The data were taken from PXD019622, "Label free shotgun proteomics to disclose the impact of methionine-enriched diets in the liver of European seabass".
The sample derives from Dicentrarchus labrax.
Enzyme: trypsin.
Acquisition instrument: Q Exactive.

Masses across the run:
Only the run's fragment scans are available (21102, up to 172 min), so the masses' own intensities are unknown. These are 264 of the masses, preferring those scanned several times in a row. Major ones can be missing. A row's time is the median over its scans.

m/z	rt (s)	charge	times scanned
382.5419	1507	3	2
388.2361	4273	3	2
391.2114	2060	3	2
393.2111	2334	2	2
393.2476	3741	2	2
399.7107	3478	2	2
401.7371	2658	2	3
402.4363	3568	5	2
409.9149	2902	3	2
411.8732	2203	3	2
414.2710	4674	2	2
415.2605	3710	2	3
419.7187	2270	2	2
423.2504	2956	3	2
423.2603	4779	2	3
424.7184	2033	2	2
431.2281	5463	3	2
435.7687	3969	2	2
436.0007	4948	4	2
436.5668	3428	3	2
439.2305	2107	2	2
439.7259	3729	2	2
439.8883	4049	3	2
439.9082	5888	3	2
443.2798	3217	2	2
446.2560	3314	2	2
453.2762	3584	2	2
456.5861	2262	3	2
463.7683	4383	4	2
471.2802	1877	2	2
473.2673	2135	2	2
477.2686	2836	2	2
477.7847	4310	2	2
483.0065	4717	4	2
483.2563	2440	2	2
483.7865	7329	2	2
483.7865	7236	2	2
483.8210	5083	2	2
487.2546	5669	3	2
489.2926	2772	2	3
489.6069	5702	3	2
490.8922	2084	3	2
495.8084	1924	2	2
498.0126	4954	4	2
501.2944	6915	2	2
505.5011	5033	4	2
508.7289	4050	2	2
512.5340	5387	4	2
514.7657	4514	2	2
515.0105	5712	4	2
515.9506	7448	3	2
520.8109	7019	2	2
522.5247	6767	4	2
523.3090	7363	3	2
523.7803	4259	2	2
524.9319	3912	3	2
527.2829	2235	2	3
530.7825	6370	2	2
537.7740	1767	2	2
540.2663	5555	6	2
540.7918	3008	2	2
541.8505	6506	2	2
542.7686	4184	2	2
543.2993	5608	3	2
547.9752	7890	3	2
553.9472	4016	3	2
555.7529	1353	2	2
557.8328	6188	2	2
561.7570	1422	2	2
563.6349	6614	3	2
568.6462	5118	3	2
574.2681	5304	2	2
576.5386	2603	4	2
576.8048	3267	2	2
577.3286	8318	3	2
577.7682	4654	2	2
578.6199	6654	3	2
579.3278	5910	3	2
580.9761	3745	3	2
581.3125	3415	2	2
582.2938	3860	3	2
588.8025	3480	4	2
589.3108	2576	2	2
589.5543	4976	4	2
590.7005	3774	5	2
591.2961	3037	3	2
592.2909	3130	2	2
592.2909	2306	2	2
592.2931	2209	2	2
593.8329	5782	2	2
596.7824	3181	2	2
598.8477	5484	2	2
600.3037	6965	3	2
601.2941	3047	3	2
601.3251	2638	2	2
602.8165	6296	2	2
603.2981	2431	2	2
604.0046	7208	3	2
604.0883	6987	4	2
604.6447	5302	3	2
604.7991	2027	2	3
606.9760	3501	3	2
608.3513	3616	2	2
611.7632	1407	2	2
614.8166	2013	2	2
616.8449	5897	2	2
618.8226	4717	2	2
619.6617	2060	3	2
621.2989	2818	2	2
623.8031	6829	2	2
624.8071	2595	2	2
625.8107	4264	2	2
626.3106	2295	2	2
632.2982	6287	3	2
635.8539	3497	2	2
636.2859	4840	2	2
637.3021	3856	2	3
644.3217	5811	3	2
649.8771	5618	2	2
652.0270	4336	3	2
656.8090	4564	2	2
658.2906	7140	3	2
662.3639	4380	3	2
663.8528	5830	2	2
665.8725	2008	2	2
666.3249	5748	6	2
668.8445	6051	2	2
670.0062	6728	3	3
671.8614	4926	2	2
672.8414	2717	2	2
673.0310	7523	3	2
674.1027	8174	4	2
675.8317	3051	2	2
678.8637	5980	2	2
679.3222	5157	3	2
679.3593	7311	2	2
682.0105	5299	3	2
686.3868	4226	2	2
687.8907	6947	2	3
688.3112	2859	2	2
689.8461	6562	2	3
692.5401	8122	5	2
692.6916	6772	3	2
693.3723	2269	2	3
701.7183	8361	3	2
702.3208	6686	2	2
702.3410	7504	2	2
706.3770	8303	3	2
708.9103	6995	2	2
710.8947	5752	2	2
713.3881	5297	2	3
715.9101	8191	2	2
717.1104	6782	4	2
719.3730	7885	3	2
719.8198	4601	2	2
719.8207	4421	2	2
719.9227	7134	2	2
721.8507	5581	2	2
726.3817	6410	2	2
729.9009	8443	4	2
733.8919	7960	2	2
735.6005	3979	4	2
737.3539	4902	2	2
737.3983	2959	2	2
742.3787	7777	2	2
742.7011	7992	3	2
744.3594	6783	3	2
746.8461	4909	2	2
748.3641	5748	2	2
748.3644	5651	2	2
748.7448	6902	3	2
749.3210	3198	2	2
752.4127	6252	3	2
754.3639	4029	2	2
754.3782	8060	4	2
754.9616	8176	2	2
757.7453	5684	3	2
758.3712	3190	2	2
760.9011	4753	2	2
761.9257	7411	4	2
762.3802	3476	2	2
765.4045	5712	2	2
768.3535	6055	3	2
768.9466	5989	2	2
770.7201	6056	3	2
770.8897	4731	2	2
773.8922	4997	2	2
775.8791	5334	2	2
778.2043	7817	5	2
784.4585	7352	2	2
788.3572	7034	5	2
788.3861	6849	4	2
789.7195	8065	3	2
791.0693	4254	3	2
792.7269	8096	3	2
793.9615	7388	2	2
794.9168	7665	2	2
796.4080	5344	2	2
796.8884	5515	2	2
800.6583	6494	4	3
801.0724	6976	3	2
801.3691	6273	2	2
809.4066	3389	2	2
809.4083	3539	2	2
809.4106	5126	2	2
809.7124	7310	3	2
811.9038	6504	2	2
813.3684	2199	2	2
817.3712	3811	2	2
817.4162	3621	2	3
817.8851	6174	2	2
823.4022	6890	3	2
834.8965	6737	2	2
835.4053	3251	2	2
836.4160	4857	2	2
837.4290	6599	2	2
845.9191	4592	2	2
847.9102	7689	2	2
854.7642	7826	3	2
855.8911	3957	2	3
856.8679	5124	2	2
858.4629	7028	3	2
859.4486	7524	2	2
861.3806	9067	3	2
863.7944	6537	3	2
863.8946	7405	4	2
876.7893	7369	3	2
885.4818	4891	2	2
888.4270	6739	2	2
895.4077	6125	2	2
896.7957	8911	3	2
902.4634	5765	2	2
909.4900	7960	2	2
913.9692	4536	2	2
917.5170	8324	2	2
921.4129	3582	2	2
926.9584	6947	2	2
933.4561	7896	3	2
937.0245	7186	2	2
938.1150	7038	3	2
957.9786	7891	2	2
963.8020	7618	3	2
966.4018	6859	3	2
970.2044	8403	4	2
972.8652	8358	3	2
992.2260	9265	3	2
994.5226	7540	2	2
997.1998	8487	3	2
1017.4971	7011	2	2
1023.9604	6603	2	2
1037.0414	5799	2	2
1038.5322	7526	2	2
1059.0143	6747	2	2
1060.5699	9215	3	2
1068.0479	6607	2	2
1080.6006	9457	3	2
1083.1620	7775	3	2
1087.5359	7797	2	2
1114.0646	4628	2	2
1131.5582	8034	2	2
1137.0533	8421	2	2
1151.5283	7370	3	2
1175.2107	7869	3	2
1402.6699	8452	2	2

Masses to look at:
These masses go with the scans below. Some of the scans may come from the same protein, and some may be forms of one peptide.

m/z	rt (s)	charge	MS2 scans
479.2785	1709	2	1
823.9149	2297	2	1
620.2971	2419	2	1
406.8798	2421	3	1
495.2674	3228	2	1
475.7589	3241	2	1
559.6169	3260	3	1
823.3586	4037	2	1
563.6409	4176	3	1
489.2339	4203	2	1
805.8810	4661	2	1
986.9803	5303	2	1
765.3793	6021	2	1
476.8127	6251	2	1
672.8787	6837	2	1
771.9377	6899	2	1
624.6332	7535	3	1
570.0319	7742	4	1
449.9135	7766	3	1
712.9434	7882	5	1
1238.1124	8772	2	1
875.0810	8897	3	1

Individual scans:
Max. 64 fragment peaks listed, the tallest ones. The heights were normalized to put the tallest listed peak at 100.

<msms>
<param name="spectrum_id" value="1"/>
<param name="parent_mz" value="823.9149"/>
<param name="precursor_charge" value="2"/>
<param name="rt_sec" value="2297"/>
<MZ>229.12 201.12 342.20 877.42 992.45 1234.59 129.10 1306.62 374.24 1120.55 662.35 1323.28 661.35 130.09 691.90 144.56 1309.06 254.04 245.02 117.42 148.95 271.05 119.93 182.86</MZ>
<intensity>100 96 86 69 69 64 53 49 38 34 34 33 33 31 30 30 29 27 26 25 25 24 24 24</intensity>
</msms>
Possible sequences:
1. DLLANKDSETGENIK (99%)
Source protein: Stress-70 protein, mitochondrial (hspa9, A0A8C4HGC6)
Interpreted peaks:
- y1-H2O, 129.10
- y1-NH3, 130.09
- a2, 201.12
- b2, 229.12
- b3, 342.20
- y3, 374.24
- y6, 661.35
- y8, 877.42
- y9, 992.45
- y10, 1120.55
- y11, 1234.59

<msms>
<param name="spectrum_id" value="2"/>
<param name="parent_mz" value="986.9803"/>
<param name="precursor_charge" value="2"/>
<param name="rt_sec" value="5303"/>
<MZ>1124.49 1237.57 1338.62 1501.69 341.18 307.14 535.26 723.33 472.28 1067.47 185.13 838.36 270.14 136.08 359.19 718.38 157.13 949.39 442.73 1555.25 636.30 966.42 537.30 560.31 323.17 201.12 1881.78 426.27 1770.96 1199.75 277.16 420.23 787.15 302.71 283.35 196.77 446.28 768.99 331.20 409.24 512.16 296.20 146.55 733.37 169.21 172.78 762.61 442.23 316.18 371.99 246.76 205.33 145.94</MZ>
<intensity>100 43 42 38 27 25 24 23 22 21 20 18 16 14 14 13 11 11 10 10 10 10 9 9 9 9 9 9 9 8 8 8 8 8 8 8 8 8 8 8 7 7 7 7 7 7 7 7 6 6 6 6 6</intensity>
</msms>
Possible sequences:
1. IASSLYTLGTQDSTDLC[+57.0215]K (99%)
Source protein: PX domain-containing protein (A0A8P4GFU0)
Interpreted peaks:
- immonium Y, 136.08
- a2, 157.13
- b2, 185.13
- int(SL), 201.12
- int(LY), 277.16
- y2, 307.14
- a4, 331.20
- b4-H2O, 341.18
- b4, 359.19
- y3, 420.23
- b5, 472.28
- y4, 535.26
- y5, 636.30
- b7-H2O, 718.38
- y6, 723.33
- y7, 838.36
- y8-NH3, 949.39
- y8, 966.42
- y9, 1067.47
- y10, 1124.49
- y11, 1237.57
- y12, 1338.62
- y13, 1501.69

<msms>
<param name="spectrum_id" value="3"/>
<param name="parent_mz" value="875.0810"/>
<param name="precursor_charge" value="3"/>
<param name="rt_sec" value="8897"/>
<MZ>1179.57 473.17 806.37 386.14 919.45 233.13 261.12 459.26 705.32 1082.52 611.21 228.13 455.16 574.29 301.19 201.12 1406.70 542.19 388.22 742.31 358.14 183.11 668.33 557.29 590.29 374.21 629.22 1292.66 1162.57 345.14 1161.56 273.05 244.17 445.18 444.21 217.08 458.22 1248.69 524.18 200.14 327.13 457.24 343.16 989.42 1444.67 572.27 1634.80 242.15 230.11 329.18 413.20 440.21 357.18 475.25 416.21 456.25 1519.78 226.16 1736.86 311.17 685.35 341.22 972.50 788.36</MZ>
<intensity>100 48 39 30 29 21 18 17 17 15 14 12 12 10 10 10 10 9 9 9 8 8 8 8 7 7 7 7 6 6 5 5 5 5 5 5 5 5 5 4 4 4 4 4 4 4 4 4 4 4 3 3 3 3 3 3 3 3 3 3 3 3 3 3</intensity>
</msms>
Possible sequences:
1. C[+39.9949]ELSSSLQTDINLPYLTMDASGPK (75%)
Source protein: Stress-70 protein, mitochondrial (hspa9, A0A8C4HGC6), if the peptide is right
Interpreted peaks:
- int(LS-H2O), 183.11
- int(IN-CO), 200.14
- int(LS), 201.12
- int(TD), 217.08
- y2-H2O, 226.16
- int(IN), 228.13
- int(QT), 230.11
- int(PY-CO), 233.13
- int(LQ), 242.15
- y2, 244.17
- int(PY), 261.12
- b2, 273.05
- y3, 301.19
- int(SLQ-H2O), 311.17
- int(QTD-H2O), 327.13
- int(SLQ), 329.18
- int(INL), 341.22
- int(DIN), 343.16
- int(QTD), 345.14
- a3, 358.14
- int(LPY), 374.21
- b3, 386.14
- y4, 388.22
- int(SSLQ), 416.21
- int(TDIN), 444.21
- a4, 445.18
- b4-H2O, 455.16
- int(DINL), 456.25
- int(LQTD), 458.22
- y5, 459.26
- b4, 473.17
- int(PYLT), 475.25
- b5-H2O, 542.19
- y6, 574.29
- y11++, 590.29
- b6-H2O, 629.22
- y7, 705.32
- b7-H2O, 742.31
- y8-H2O, 788.36
- y8, 806.37
- y9, 919.45
- b9, 989.42
- y10, 1082.52
- y11-H2O, 1161.56
- y11-H2O isotope, 1162.57
- y11, 1179.57
- y12, 1292.66
- y13, 1406.70
- b13, 1444.67
- y14, 1519.78
- y15, 1634.80

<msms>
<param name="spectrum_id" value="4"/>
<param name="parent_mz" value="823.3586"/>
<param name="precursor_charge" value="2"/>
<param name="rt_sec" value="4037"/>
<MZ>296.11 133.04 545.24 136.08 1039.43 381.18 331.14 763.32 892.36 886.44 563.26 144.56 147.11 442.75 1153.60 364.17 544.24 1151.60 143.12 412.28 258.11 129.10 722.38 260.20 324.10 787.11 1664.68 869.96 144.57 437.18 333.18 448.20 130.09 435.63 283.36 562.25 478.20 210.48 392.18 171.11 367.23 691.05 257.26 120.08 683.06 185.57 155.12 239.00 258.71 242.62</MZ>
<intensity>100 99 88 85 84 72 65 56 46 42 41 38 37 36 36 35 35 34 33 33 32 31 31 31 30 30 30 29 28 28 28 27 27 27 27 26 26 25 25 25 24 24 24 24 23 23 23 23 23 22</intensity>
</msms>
Possible sequences:
1. AVC[+57.0215]YIFESNNDGEK (99%)
Source protein: DCC-interacting protein 13-alpha (appl1, A0A8C4DDM4)
Interpreted peaks:
- immonium F, 120.08
- y1-H2O, 129.10
- y1-NH3, 130.09
- immonium C(cam), 133.04
- immonium Y, 136.08
- a2, 143.12
- y1, 147.11
- b2, 171.11
- b3, 331.14
- y3, 333.18
- int(C[+57.0215]YI), 437.18
- y4, 448.20
- y5, 562.25
- y7, 763.32
- y8, 892.36
- y9, 1039.43

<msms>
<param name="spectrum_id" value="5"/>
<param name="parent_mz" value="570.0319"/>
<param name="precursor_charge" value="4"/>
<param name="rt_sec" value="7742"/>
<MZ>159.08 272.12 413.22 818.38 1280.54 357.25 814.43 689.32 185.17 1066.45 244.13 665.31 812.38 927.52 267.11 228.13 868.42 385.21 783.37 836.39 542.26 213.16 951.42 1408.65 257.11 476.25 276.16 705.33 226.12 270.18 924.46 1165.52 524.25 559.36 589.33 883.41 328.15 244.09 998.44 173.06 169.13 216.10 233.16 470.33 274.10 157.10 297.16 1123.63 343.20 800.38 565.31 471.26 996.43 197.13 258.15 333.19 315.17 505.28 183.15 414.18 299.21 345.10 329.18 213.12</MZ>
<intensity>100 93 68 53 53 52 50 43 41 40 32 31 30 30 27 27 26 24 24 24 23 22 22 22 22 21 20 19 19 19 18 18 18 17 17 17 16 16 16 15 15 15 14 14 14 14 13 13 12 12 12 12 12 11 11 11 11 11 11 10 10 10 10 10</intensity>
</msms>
Possible sequences:
1. SADGVLVAGVKDVDDFFEHEK (99%)
Source protein: PX domain-containing protein (A0A8P4GFU0)
Interpreted peaks:
- b2, 159.08
- int(VAG), 228.13
- int(ADG), 244.09
- y2-H2O, 258.15
- int(GVL), 270.18
- int(DGV), 272.12
- b3, 274.10
- y2, 276.16
- int(VKD), 343.20
- int(DGVL), 385.21
- y3, 413.22
- int(FEH), 414.18
- y4-H2O, 524.25
- y4, 542.26
- y5, 689.32
- y14++, 818.38
- y6, 836.39
- y16++, 924.46
- y7, 951.42
- y8, 1066.45
- y9, 1165.52
- y10, 1280.54
- y11, 1408.65

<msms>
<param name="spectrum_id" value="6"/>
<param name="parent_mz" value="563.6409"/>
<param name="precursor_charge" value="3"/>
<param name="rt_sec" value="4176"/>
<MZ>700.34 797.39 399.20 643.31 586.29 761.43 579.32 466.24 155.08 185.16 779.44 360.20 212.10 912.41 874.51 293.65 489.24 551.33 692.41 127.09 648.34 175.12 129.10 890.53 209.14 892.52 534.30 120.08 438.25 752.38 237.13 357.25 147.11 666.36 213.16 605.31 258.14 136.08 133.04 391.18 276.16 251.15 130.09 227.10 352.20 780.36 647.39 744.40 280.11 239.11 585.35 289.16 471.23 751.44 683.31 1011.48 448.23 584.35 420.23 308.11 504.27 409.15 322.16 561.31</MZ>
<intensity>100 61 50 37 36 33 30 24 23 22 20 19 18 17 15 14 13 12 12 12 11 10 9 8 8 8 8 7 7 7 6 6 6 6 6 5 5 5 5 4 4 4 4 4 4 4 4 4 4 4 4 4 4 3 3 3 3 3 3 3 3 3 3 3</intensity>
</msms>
Possible sequences:
1. LNTHILSLPGGPEANR (99%)
Source protein: Glucose-6-phosphate 1-dehydrogenase (A0A8C4NZR9)
Interpreted peaks:
- int(PG-CO), 127.09
- int(PG), 155.08
- y1, 175.12
- int(PGG), 212.10
- int(PE), 227.10
- int(TH), 239.11
- int(HI), 251.15
- y2, 289.16
- y5++, 293.65
- y6++, 322.16
- int(THI), 352.20
- y3, 360.20
- y8++, 399.20
- a4, 438.25
- b4-H2O, 448.23
- b4, 466.24
- y4-H2O, 471.23
- y4, 489.24
- a5, 551.33
- b5-H2O, 561.31
- b5, 579.32
- y5, 586.29
- y6, 643.31
- y7-NH3, 683.31
- b6, 692.41
- y7, 700.34
- a7, 751.44
- b7-H2O, 761.43
- b7, 779.44
- y8-NH3, 780.36
- y8, 797.39
- b8-H2O, 874.51
- b8, 892.52
Probable second peptide in the scan: IVC[+57.0215]FTIDEK, 2+, precursor 562.79. Ions: y1 147.11, b2 213.16, y2 276.16, y3 391.18, y4 504.27, y5 605.31, y6 752.38, y7 912.41, y8 1011.48

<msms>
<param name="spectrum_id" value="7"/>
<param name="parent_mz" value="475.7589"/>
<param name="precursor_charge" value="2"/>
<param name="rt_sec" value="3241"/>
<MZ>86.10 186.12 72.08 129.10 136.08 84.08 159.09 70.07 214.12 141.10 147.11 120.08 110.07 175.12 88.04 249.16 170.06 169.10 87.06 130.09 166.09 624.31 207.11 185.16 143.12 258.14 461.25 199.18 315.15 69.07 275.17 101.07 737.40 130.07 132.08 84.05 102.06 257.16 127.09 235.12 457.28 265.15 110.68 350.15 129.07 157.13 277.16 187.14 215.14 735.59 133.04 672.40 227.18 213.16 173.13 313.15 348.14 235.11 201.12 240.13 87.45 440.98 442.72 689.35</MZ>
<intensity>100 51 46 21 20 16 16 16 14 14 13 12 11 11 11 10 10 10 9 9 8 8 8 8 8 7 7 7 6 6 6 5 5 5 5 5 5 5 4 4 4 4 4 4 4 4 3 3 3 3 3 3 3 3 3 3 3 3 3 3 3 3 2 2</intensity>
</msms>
Possible sequences: not identified

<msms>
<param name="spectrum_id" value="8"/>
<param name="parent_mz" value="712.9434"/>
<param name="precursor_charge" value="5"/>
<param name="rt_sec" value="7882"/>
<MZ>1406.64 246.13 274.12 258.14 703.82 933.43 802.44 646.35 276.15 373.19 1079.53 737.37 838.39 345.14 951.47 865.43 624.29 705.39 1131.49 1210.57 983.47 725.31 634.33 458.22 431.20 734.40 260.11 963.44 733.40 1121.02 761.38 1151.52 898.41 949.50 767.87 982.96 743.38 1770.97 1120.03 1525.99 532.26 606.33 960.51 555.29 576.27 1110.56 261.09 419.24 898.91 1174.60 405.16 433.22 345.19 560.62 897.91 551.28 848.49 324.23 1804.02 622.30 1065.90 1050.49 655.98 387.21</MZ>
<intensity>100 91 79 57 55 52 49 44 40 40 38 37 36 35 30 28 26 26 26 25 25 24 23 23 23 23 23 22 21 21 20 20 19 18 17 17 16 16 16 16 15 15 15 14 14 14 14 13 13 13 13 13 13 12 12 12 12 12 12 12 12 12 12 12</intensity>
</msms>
Possible sequences:
1. DVMQNHLLQMLC[+57.0215]LVAMEKPASTSSDDVRDEK (99%)
Source protein: Glucose-6-phosphate 1-dehydrogenase (A0A8C4NZR9)
Interpreted peaks:
- int(LC[+57.0215]-CO), 246.13
- y2-H2O, 258.14
- int(MQ), 260.11
- int(ME), 261.09
- int(LC[+57.0215]), 274.12
- y2, 276.15
- int(LQM), 373.19
- int(LC[+57.0215]L), 387.21
- int(MLC[+57.0215]), 405.16
- int(VAME), 431.20
- y10++, 576.27
- y5, 646.35
- y13++, 703.82
- b6, 725.31
- y6-H2O, 743.38
- y6, 761.38
- y14++, 767.87
- b7, 838.39
- y16++, 897.91
- y16++ isotope, 898.41
- y17++, 933.43
- b8, 951.47
- y8, 963.44
- y18++, 982.96
- y18++ isotope, 983.47
- b9, 1079.53
- y10, 1151.52
- b10, 1210.57
- y13, 1406.64

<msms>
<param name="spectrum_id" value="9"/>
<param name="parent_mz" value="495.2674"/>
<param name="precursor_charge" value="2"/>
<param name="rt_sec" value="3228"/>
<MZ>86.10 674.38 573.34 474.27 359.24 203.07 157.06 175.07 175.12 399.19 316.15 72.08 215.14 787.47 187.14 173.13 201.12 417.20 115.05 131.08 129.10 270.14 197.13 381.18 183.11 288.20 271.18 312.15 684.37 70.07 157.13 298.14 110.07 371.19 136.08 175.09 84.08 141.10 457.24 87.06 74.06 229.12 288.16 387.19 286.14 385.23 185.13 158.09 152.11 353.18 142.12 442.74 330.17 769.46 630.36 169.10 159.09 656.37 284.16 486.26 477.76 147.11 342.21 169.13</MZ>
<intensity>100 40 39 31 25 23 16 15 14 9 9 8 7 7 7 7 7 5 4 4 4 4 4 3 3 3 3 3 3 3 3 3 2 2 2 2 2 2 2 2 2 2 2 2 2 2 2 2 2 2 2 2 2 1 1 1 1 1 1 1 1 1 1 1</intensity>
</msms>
Possible sequences:
1. SDLTVDAIR (99%)
Source protein: Glucose-6-phosphate 1-dehydrogenase (A0A8C4NZR9)
Interpreted peaks:
- immonium V, 72.08
- immonium T, 74.06
- immonium L/I, 86.10
- int(AI-CO), 157.13
- y1-NH3, 158.09
- int(TV-CO), 173.13
- a2, 175.07
- y1, 175.12
- int(TV-H2O), 183.11
- int(AI), 185.13
- int(LT-CO), 187.14
- int(LT-H2O), 197.13
- int(TV), 201.12
- b2, 203.07
- int(LT), 215.14
- int(DL), 229.12
- y2-NH3, 271.18
- int(VDA), 286.14
- a3, 288.16
- y2, 288.20
- b3-H2O, 298.14
- int(DLT-H2O), 312.15
- b3, 316.15
- int(DLT), 330.17
- y3-NH3, 342.21
- y3, 359.24
- y7-H2O++, 385.23
- int(TVDA), 387.19
- b4-H2O, 399.19
- b4, 417.20
- y8-H2O++, 442.74
- y4-NH3, 457.24
- y4, 474.27
- prec-H2O++, 486.26
- y5, 573.34
- y6-H2O, 656.37
- y6, 674.38
- y7-H2O, 769.46
- y7, 787.47

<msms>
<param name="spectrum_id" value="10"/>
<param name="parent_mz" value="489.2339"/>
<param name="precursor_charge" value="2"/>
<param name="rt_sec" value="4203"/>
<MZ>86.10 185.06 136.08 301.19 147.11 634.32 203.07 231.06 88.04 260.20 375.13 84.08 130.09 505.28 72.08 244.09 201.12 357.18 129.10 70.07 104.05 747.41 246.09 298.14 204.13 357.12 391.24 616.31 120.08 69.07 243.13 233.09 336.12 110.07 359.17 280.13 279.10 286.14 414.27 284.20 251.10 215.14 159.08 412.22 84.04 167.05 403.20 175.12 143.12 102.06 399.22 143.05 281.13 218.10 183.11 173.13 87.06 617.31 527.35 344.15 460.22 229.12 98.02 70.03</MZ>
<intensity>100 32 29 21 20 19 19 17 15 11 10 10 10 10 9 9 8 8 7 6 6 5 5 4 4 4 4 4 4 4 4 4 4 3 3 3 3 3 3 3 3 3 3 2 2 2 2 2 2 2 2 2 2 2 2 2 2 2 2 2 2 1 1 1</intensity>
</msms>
Possible sequences:
1. DDIENMIK (99%)
Source protein: Stress-70 protein, mitochondrial (hspa9, A0A8C4HGC6)
Interpreted peaks:
- immonium E-H2O, 84.04
- immonium K-NH3, 84.08
- immonium L/I, 86.10
- immonium N, 87.06
- a1, 88.04
- immonium E, 102.06
- immonium M, 104.05
- y1-H2O, 129.10
- y1-NH3, 130.09
- y1, 147.11
- int(DI-CO), 201.12
- a2, 203.07
- int(IE-CO), 215.14
- int(NM-CO), 218.10
- int(DI), 229.12
- b2, 231.06
- int(IE), 243.13
- int(EN), 244.09
- int(NM), 246.09
- y2, 260.20
- b3, 344.15
- int(ENM-H2O), 357.12
- int(IEN), 357.18
- int(NMI), 359.17
- int(ENM), 375.13
- y3, 391.24
- y4, 505.28
- y5-H2O, 616.31
- y5, 634.32
- y6, 747.41

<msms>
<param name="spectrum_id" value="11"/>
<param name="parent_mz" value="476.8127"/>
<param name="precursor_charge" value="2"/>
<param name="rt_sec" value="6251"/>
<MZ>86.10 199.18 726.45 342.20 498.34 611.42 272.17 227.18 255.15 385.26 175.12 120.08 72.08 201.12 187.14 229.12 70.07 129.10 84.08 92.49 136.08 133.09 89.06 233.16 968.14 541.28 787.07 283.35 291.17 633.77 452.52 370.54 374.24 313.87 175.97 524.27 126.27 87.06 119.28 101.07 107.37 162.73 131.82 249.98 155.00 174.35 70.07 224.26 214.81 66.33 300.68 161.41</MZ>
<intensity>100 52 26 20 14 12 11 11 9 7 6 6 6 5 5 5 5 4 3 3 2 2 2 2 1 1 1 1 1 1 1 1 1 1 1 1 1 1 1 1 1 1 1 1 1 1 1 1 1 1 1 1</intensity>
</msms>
Possible sequences:
1. LIDLIIPR (98%)
Source protein: Delta-1-pyrroline-5-carboxylate synthase (LOC127350395, A0A8C4I922)
Interpreted peaks:
- immonium P, 70.07
- immonium L/I, 86.10
- y1, 175.12
- a2, 199.18
- int(ID-CO), 201.12
- b2, 227.18
- int(ID), 229.12
- y2-NH3, 255.15
- y2, 272.17
- b3, 342.20
- y3, 385.26
- y4, 498.34
- y5, 611.42
- y6, 726.45

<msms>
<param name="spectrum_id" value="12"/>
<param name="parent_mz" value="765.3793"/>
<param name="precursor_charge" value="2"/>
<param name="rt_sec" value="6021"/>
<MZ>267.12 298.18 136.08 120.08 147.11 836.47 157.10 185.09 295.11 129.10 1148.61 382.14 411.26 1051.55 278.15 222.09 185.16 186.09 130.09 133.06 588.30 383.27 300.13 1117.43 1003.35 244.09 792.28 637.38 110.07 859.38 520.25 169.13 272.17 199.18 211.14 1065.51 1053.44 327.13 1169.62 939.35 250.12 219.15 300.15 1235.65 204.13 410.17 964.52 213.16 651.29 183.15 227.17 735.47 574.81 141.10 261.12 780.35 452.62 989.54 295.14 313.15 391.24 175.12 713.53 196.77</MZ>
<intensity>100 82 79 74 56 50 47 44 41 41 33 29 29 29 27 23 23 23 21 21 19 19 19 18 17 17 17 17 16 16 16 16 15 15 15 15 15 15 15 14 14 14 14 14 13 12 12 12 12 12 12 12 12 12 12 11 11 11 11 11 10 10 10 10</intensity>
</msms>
Possible sequences:
1. MYSPSQAGAFVLMK (99%)
Source protein: Stress-70 protein, mitochondrial (hspa9, A0A8C4HGC6)
Interpreted peaks:
- immonium F, 120.08
- y1-H2O, 129.10
- y1-NH3, 130.09
- immonium Y, 136.08
- y1, 147.11
- int(SP-CO), 157.10
- int(SP), 185.09
- int(VL-CO), 185.16
- int(VL), 213.16
- a2, 267.12
- y2, 278.15
- b2, 295.11
- int(PSQ-H2O), 295.14
- int(PSQ), 313.15
- b3, 382.14
- y3, 391.24
- y11++, 574.81
- y5, 637.38
- y8, 836.47
- y9, 964.52
- y10, 1051.55
- y11, 1148.61
- y12, 1235.65

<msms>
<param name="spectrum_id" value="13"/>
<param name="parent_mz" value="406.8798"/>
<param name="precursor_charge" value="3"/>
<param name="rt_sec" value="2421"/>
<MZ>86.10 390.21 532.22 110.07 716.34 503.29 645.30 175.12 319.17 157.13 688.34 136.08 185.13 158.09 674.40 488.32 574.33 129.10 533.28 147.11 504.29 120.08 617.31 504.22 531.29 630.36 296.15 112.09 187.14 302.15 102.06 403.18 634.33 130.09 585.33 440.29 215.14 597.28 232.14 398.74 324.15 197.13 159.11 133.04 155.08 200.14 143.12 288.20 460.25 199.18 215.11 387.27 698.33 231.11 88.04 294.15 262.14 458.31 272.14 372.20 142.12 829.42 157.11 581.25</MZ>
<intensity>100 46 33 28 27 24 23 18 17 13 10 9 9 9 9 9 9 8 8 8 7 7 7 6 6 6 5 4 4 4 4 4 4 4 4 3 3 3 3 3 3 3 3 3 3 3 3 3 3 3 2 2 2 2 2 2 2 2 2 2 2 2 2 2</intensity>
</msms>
Possible sequences:
1. RDMELAIASGR (99%)
Source protein: Delta-1-pyrroline-5-carboxylate synthase (LOC127350395, A0A8C4I922)
Interpreted peaks:
- immonium L/I, 86.10
- immonium D, 88.04
- immonium E, 102.06
- immonium R-NH3, 112.09
- y1-H2O, 157.11
- int(LA-CO), 157.13
- y1-NH3, 158.09
- y1, 175.12
- int(LA), 185.13
- y2-NH3, 215.11
- y2, 232.14
- b2, 272.14
- y3-NH3, 302.15
- y3, 319.17
- y4-H2O, 372.20
- y4, 390.21
- b3, 403.18
- y5, 503.29
- a4, 504.22
- b4, 532.22
- y6, 574.33
- a5, 617.31
- b5, 645.30
- a6, 688.34
- b6-H2O, 698.33
- b6, 716.34
- b7, 829.42

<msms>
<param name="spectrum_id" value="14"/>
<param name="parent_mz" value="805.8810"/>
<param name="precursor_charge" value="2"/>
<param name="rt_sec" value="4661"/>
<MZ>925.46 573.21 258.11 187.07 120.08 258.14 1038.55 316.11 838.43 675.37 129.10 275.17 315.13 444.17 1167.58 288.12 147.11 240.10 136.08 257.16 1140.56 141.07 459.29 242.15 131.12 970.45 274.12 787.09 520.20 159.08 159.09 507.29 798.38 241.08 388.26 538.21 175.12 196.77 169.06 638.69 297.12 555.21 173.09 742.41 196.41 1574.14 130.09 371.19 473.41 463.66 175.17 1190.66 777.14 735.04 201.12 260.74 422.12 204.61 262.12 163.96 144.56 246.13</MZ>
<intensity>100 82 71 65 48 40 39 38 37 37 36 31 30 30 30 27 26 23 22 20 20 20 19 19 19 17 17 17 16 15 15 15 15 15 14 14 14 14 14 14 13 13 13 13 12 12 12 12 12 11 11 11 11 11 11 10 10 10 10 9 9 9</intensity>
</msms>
Possible sequences:
1. [+42.0106]-SGEQEISYSEAIQK (99%)
Source protein: Sulfotransferase (SULT1C1, E6ZH55)
Interpreted peaks:
- y1-H2O, 129.10
- y1-NH3, 130.09
- immonium Y, 136.08
- y1, 147.11
- a2, 159.08
- b2-H2O, 169.06
- b2, 187.07
- int(IS), 201.12
- int(EQ-H2O), 240.10
- int(IQ), 242.15
- y2-H2O, 257.16
- int(EQ), 258.11
- y2-NH3, 258.14
- y2, 275.17
- a3, 288.12
- int(GEQ-H2O), 297.12
- int(GEQ), 315.13
- b3, 316.11
- int(QEI), 371.19
- y3, 388.26
- b4, 444.17
- y4, 459.29
- b5-H2O, 555.21
- b5, 573.21
- y6, 675.37
- y7, 838.43
- y8, 925.46
- y9, 1038.55
- y10, 1167.58

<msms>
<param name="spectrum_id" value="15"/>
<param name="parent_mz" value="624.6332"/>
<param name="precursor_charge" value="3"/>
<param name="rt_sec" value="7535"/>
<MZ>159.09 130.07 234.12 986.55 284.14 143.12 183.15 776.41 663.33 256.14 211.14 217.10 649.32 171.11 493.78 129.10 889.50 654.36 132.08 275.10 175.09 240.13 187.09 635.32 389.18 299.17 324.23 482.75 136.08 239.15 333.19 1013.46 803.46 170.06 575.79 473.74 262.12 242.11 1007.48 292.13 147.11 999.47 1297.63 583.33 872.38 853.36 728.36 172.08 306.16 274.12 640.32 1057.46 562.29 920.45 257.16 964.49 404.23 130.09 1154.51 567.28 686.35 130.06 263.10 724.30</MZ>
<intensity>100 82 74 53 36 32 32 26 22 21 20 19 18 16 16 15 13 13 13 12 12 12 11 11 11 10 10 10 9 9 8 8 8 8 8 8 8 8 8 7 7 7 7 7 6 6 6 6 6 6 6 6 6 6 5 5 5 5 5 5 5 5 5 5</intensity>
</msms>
Possible sequences:
1. GLQKPSEHSWFWPWS (99%)
Source protein: ATP synthase F(0) complex subunit 8 (mt-atp8, Q36362)
Interpreted peaks:
- a2, 143.12
- immonium W, 159.09
- b2, 171.11
- y2-H2O, 274.12
- y2, 292.13
- b3, 299.17
- y3, 389.18
- b9-H2O++, 473.74
- b9++, 482.75
- b10++, 575.79
- b11-H2O++, 640.32
- b11++, 649.32
- int(PSEHSW), 724.30
- b9, 964.49
- b11, 1297.63

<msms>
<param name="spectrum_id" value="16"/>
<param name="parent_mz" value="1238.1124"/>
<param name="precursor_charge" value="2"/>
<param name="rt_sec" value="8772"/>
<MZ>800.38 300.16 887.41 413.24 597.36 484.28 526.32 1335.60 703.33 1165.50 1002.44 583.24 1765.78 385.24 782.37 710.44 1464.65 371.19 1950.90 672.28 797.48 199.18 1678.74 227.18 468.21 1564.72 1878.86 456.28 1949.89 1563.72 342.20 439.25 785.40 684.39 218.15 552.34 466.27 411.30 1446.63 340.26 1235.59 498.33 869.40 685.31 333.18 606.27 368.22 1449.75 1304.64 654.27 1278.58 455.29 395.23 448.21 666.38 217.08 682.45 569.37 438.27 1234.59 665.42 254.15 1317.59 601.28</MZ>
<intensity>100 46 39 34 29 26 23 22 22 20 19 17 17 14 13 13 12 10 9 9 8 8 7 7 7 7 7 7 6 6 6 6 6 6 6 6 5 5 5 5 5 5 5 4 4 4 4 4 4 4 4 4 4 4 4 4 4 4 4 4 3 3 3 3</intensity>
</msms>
Possible sequences:
1. ADLLIALSDVEGLYDSPPGTDDAK (99%)
Source protein: Delta-1-pyrroline-5-carboxylate synthase (LOC127350395, A0A8C4I922)
Interpreted peaks:
- int(LL-CO), 199.18
- int(TD), 217.08
- y2, 218.15
- int(LL), 227.18
- b3, 300.16
- y3, 333.18
- int(LLI), 340.26
- int(DLL), 342.20
- a4, 385.24
- b4-H2O, 395.23
- int(LLIA), 411.30
- b4, 413.24
- y4, 448.21
- int(DLLI), 455.29
- int(PPGTD), 468.21
- a5, 498.33
- b5, 526.32
- a6, 569.37
- int(PPGTDD), 583.24
- b6, 597.36
- y6, 606.27
- a7, 682.45
- y7-H2O, 685.31
- y7, 703.33
- b7, 710.44
- y15++, 782.37
- b8, 797.48
- y8, 800.38
- y9-H2O, 869.40
- y9, 887.41
- y10, 1002.44
- y11, 1165.50
- y12, 1278.58
- y13-H2O, 1317.59
- y13, 1335.60
- y14-H2O, 1446.63
- y14, 1464.65
- y15, 1563.72
- y15 isotope, 1564.72
- y16, 1678.74
- y17, 1765.78
- y18, 1878.86
- y19, 1949.89
- y19 isotope, 1950.90

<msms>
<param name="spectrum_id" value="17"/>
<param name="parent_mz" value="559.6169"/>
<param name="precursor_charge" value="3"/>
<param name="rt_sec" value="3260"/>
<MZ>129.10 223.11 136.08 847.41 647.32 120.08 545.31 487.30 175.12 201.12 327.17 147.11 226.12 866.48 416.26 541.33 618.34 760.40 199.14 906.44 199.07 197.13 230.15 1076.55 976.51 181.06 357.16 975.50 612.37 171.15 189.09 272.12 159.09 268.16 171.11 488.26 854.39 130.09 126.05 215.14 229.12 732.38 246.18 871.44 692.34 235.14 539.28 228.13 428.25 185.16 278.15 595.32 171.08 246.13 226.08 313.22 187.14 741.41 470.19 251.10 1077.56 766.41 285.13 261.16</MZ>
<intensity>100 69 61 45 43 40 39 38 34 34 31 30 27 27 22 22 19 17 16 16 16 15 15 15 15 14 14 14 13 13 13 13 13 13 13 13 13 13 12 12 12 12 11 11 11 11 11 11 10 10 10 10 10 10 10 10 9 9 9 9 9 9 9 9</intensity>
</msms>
Possible sequences:
1. ESGVDLTKDNMALQR (90%)
Source protein: Stress-70 protein, mitochondrial (hspa9, A0A8C4HGC6)
Interpreted peaks:
- y1, 175.12
- a2, 189.09
- b2-H2O, 199.07
- int(GVD), 272.12
- y3, 416.26
- b5-H2O, 470.19
- y4, 487.30
- y8++, 488.26
- y10++, 595.32
- y5, 618.34
- y6, 732.38
- y7, 847.41
- y8, 975.50
- y8 isotope, 976.51
- y9, 1076.55

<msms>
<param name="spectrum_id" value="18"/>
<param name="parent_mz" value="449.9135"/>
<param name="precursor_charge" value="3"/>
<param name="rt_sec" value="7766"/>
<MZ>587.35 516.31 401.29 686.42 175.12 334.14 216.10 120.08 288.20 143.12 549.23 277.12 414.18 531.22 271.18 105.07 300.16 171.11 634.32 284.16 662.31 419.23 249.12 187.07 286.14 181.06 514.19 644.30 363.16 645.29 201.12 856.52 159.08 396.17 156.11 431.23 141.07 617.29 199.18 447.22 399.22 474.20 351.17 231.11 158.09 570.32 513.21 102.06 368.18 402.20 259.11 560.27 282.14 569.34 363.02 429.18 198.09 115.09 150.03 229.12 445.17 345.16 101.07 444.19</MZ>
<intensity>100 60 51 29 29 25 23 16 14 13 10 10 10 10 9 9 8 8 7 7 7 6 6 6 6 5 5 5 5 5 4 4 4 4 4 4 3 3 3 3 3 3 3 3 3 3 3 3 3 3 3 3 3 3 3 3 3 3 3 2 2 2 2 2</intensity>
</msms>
Possible sequences:
1. SQFEGIVADLIR (99%)
Source protein: Stress-70 protein, mitochondrial (hspa9, A0A8C4HGC6)
Interpreted peaks:
- immonium Q, 101.07
- immonium E, 102.06
- immonium F, 120.08
- int(GI-CO), 143.12
- y1-NH3, 158.09
- int(EG-CO), 159.08
- int(GI), 171.11
- y1, 175.12
- int(EG), 187.07
- b2-H2O, 198.09
- int(DL-CO), 201.12
- b2, 216.10
- int(DL), 229.12
- int(FE-CO), 249.12
- int(FE-H2O), 259.11
- y2-NH3, 271.18
- int(FE), 277.12
- int(EGI-H2O), 282.14
- int(VAD), 286.14
- y2, 288.20
- int(EGI), 300.16
- int(FEG), 334.14
- b3-H2O, 345.16
- b3, 363.16
- int(EGIV), 399.22
- y3, 401.29
- int(FEGI), 447.22
- b4-H2O, 474.20
- y4, 516.31
- b5-H2O, 531.22
- b5, 549.23
- y5-H2O, 569.34
- y5-NH3, 570.32
- y5, 587.35
- a6, 634.32
- b6-H2O, 644.30
- b6-NH3, 645.29
- b6, 662.31
- y6, 686.42
- y8, 856.52

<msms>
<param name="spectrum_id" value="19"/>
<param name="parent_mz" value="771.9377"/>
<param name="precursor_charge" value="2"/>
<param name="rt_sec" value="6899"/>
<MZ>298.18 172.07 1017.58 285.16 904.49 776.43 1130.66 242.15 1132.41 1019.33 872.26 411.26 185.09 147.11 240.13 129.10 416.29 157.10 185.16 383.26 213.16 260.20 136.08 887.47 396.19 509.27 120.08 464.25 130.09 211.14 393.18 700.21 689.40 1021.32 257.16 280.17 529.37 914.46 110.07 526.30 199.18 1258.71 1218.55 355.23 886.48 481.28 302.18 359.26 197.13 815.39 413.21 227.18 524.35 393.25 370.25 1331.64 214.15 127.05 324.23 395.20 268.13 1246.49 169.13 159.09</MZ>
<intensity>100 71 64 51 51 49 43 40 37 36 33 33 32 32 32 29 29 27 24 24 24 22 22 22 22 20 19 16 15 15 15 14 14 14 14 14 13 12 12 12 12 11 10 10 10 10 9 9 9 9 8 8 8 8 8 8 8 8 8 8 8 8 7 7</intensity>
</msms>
Possible sequences:
1. GNLQLLQSC[+57.0215]LGVLK (99%)
Source protein: PX domain-containing protein (A0A8P4GFU0)
Interpreted peaks:
- y1-H2O, 129.10
- y1-NH3, 130.09
- y1, 147.11
- int(GV), 157.10
- b2, 172.07
- int(VL-CO), 185.16
- int(LL-CO), 199.18
- int(VL), 213.16
- int(LQ-CO), 214.15
- int(LL), 227.18
- int(LQ), 242.15
- a3, 257.16
- y2, 260.20
- b3-NH3, 268.13
- b3, 285.16
- int(LQL), 355.23
- y3, 359.26
- int(LGVL), 383.26
- b4-H2O, 395.20
- b4-NH3, 396.19
- b4, 413.21
- y4, 416.29
- b5-NH3, 509.27
- b5, 526.30
- y5, 529.37
- y6, 689.40
- y7, 776.43
- y8-H2O, 886.48
- y8-NH3, 887.47
- y8, 904.49
- y9, 1017.58
- y10, 1130.66

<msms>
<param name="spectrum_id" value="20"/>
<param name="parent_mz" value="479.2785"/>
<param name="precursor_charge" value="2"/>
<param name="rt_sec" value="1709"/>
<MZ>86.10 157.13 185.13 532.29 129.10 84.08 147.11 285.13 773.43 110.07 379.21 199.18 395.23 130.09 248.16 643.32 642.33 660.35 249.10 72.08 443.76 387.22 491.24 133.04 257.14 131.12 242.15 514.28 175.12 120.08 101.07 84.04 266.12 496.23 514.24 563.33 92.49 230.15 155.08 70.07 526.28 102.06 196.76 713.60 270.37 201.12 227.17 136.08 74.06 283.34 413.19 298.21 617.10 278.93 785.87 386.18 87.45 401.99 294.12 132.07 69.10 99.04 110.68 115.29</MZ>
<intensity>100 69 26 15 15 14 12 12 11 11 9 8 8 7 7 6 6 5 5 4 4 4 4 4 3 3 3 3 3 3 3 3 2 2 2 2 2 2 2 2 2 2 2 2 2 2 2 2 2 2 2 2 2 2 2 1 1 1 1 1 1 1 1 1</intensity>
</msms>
Possible sequences:
1. ALIQHFTK (99%)
Source protein: 4-hydroxy-2-oxoglutarate aldolase, mitochondrial (hoga1, A0A8C4DU53)
Interpreted peaks:
- immonium T, 74.06
- immonium Q-NH3, 84.04
- immonium K-NH3, 84.08
- immonium L/I, 86.10
- immonium Q, 101.07
- immonium H, 110.07
- immonium F, 120.08
- y1-H2O, 129.10
- y1-NH3, 130.09
- y1, 147.11
- a2, 157.13
- b2, 185.13
- int(LI-CO), 199.18
- int(LI), 227.17
- y2-H2O, 230.15
- int(IQ), 242.15
- y2, 248.16
- int(HF-CO), 257.14
- int(QH), 266.12
- int(HF), 285.13
- b3, 298.21
- int(IQH), 379.21
- int(HFT), 386.18
- y6++, 387.22
- y3, 395.23
- int(QHF), 413.19
- y7++, 443.76
- int(QHFT), 514.24
- y4-H2O, 514.28
- int(IQHF), 526.28
- y4, 532.29
- b5, 563.33
- y5-H2O, 642.33
- y5-NH3, 643.32
- y5, 660.35
- y6, 773.43

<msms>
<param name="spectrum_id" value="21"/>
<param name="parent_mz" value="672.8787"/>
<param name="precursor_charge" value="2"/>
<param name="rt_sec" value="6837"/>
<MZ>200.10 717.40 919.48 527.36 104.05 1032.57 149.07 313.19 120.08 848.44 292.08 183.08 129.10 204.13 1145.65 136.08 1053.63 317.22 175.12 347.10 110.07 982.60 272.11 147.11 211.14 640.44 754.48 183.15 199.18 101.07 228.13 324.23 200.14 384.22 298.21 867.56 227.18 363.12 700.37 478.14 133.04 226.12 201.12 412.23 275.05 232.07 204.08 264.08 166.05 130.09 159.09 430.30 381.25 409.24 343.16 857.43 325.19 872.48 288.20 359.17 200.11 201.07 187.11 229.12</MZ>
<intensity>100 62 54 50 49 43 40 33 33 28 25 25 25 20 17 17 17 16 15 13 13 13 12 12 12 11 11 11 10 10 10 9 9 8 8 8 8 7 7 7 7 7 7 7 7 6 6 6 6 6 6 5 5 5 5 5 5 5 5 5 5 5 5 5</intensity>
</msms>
Possible sequences:
1. AQILAMPQFGLR (99%)
Source protein: phosphoinositide 5-phosphatase (A0A8C4F5I7)
Interpreted peaks:
- immonium Q, 101.07
- immonium M, 104.05
- immonium F, 120.08
- y1, 175.12
- b2-NH3, 183.08
- int(IL-CO), 199.18
- b2, 200.10
- int(PQ), 226.12
- int(IL), 227.18
- y2, 288.20
- int(ILA), 298.21
- b3, 313.19
- b4-NH3, 409.24
- y6-NH3, 700.37
- y6, 717.40
- y7, 848.44
- y8, 919.48
- y9, 1032.57
- y10, 1145.65

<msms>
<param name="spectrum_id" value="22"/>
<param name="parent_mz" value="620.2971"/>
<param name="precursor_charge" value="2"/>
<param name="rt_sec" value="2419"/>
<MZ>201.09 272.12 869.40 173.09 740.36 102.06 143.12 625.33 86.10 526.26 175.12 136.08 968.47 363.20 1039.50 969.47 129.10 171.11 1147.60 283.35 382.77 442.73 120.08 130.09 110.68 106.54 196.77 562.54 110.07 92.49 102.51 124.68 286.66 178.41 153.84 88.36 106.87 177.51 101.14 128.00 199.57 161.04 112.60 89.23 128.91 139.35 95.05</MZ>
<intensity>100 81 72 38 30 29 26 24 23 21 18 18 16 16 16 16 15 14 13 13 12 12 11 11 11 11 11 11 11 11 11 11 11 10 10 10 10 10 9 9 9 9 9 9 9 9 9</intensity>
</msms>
Possible sequences:
1. AEAVEDVYTSR (99%)
Source protein: DCC-interacting protein 13-alpha (appl1, A0A8C4DDM4)
Interpreted peaks:
- immonium E, 102.06
- immonium Y, 136.08
- int(AV-CO), 143.12
- int(AV), 171.11
- a2, 173.09
- y1, 175.12
- b2, 201.09
- b3, 272.12
- y3, 363.20
- y4, 526.26
- y5, 625.33
- y6, 740.36
- y7, 869.40
- y8, 968.47
- y9, 1039.50

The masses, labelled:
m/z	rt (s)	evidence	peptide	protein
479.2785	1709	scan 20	ALIQHFTK	hoga1
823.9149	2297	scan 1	DLLANKDSETGENIK	hspa9
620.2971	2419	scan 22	AEAVEDVYTSR	appl1
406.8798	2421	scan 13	RDMELAIASGR	Delta-1-pyrroline-5-carboxylate synthase (A0A8C4I922)
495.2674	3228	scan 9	SDLTVDAIR	Glucose-6-phosphate 1-dehydrogenase (A0A8C4NZR9)
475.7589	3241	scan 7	unlabelled	-
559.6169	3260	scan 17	ESGVDLTKDNMALQR	hspa9
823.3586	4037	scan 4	AVC[+57.0215]YIFESNNDGEK	appl1
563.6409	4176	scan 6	LNTHILSLPGGPEANR	Glucose-6-phosphate 1-dehydrogenase (A0A8C4NZR9)
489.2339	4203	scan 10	DDIENMIK	hspa9
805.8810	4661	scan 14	[+42.0106]-SGEQEISYSEAIQK	SULT1C1
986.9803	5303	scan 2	IASSLYTLGTQDSTDLC[+57.0215]K	PX domain-containing protein (A0A8P4GFU0)
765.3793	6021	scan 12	MYSPSQAGAFVLMK	hspa9
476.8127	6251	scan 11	LIDLIIPR	Delta-1-pyrroline-5-carboxylate synthase (A0A8C4I922)
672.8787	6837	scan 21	AQILAMPQFGLR	phosphoinositide 5-phosphatase (A0A8C4F5I7)
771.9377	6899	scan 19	GNLQLLQSC[+57.0215]LGVLK	PX domain-containing protein (A0A8P4GFU0)
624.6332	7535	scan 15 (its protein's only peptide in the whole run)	GLQKPSEHSWFWPWS	mt-atp8 (rests on one peptide)
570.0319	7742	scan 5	SADGVLVAGVKDVDDFFEHEK	PX domain-containing protein (A0A8P4GFU0)
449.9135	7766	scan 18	SQFEGIVADLIR	hspa9
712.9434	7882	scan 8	DVMQNHLLQMLC[+57.0215]LVAMEKPASTSSDDVRDEK	Glucose-6-phosphate 1-dehydrogenase (A0A8C4NZR9)
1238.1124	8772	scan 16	ADLLIALSDVEGLYDSPPGTDDAK	Delta-1-pyrroline-5-carboxylate synthase (A0A8C4I922)
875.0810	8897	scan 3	C[+39.9949]ELSSSLQTDINLPYLTMDASGPK (uncertain)	hspa9, if the peptide is right

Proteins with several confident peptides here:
- Scans 1, 10, 12, 17 and 18: 5 peptides of Stress-70 protein, mitochondrial (hspa9, A0A8C4HGC6). These scans cover residues 160-173, 293-307, 349-360, 556-563 and 620-634 of its 685 residues. Scan 3 may belong here too.
- Scans 2, 5 and 19: 3 peptides of PX domain-containing protein (A0A8P4GFU0). These scans cover residues 466-486, 520-537 and 662-675 of its 678 residues.
- Scans 4 and 22: 2 peptides of DCC-interacting protein 13-alpha (appl1, A0A8C4DDM4). These scans cover residues 161-171 and 598-611 of its 708 residues.
- Scans 6, 8 and 9: 3 peptides of Glucose-6-phosphate 1-dehydrogenase (A0A8C4NZR9). These scans cover residues 100-108, 148-163 and 285-315 of its 542 residues.
- Scans 11, 13 and 16: 3 peptides of Delta-1-pyrroline-5-carboxylate synthase (LOC127350395, A0A8C4I922). These scans cover residues 238-261, 388-398 and 532-539 of its 776 residues.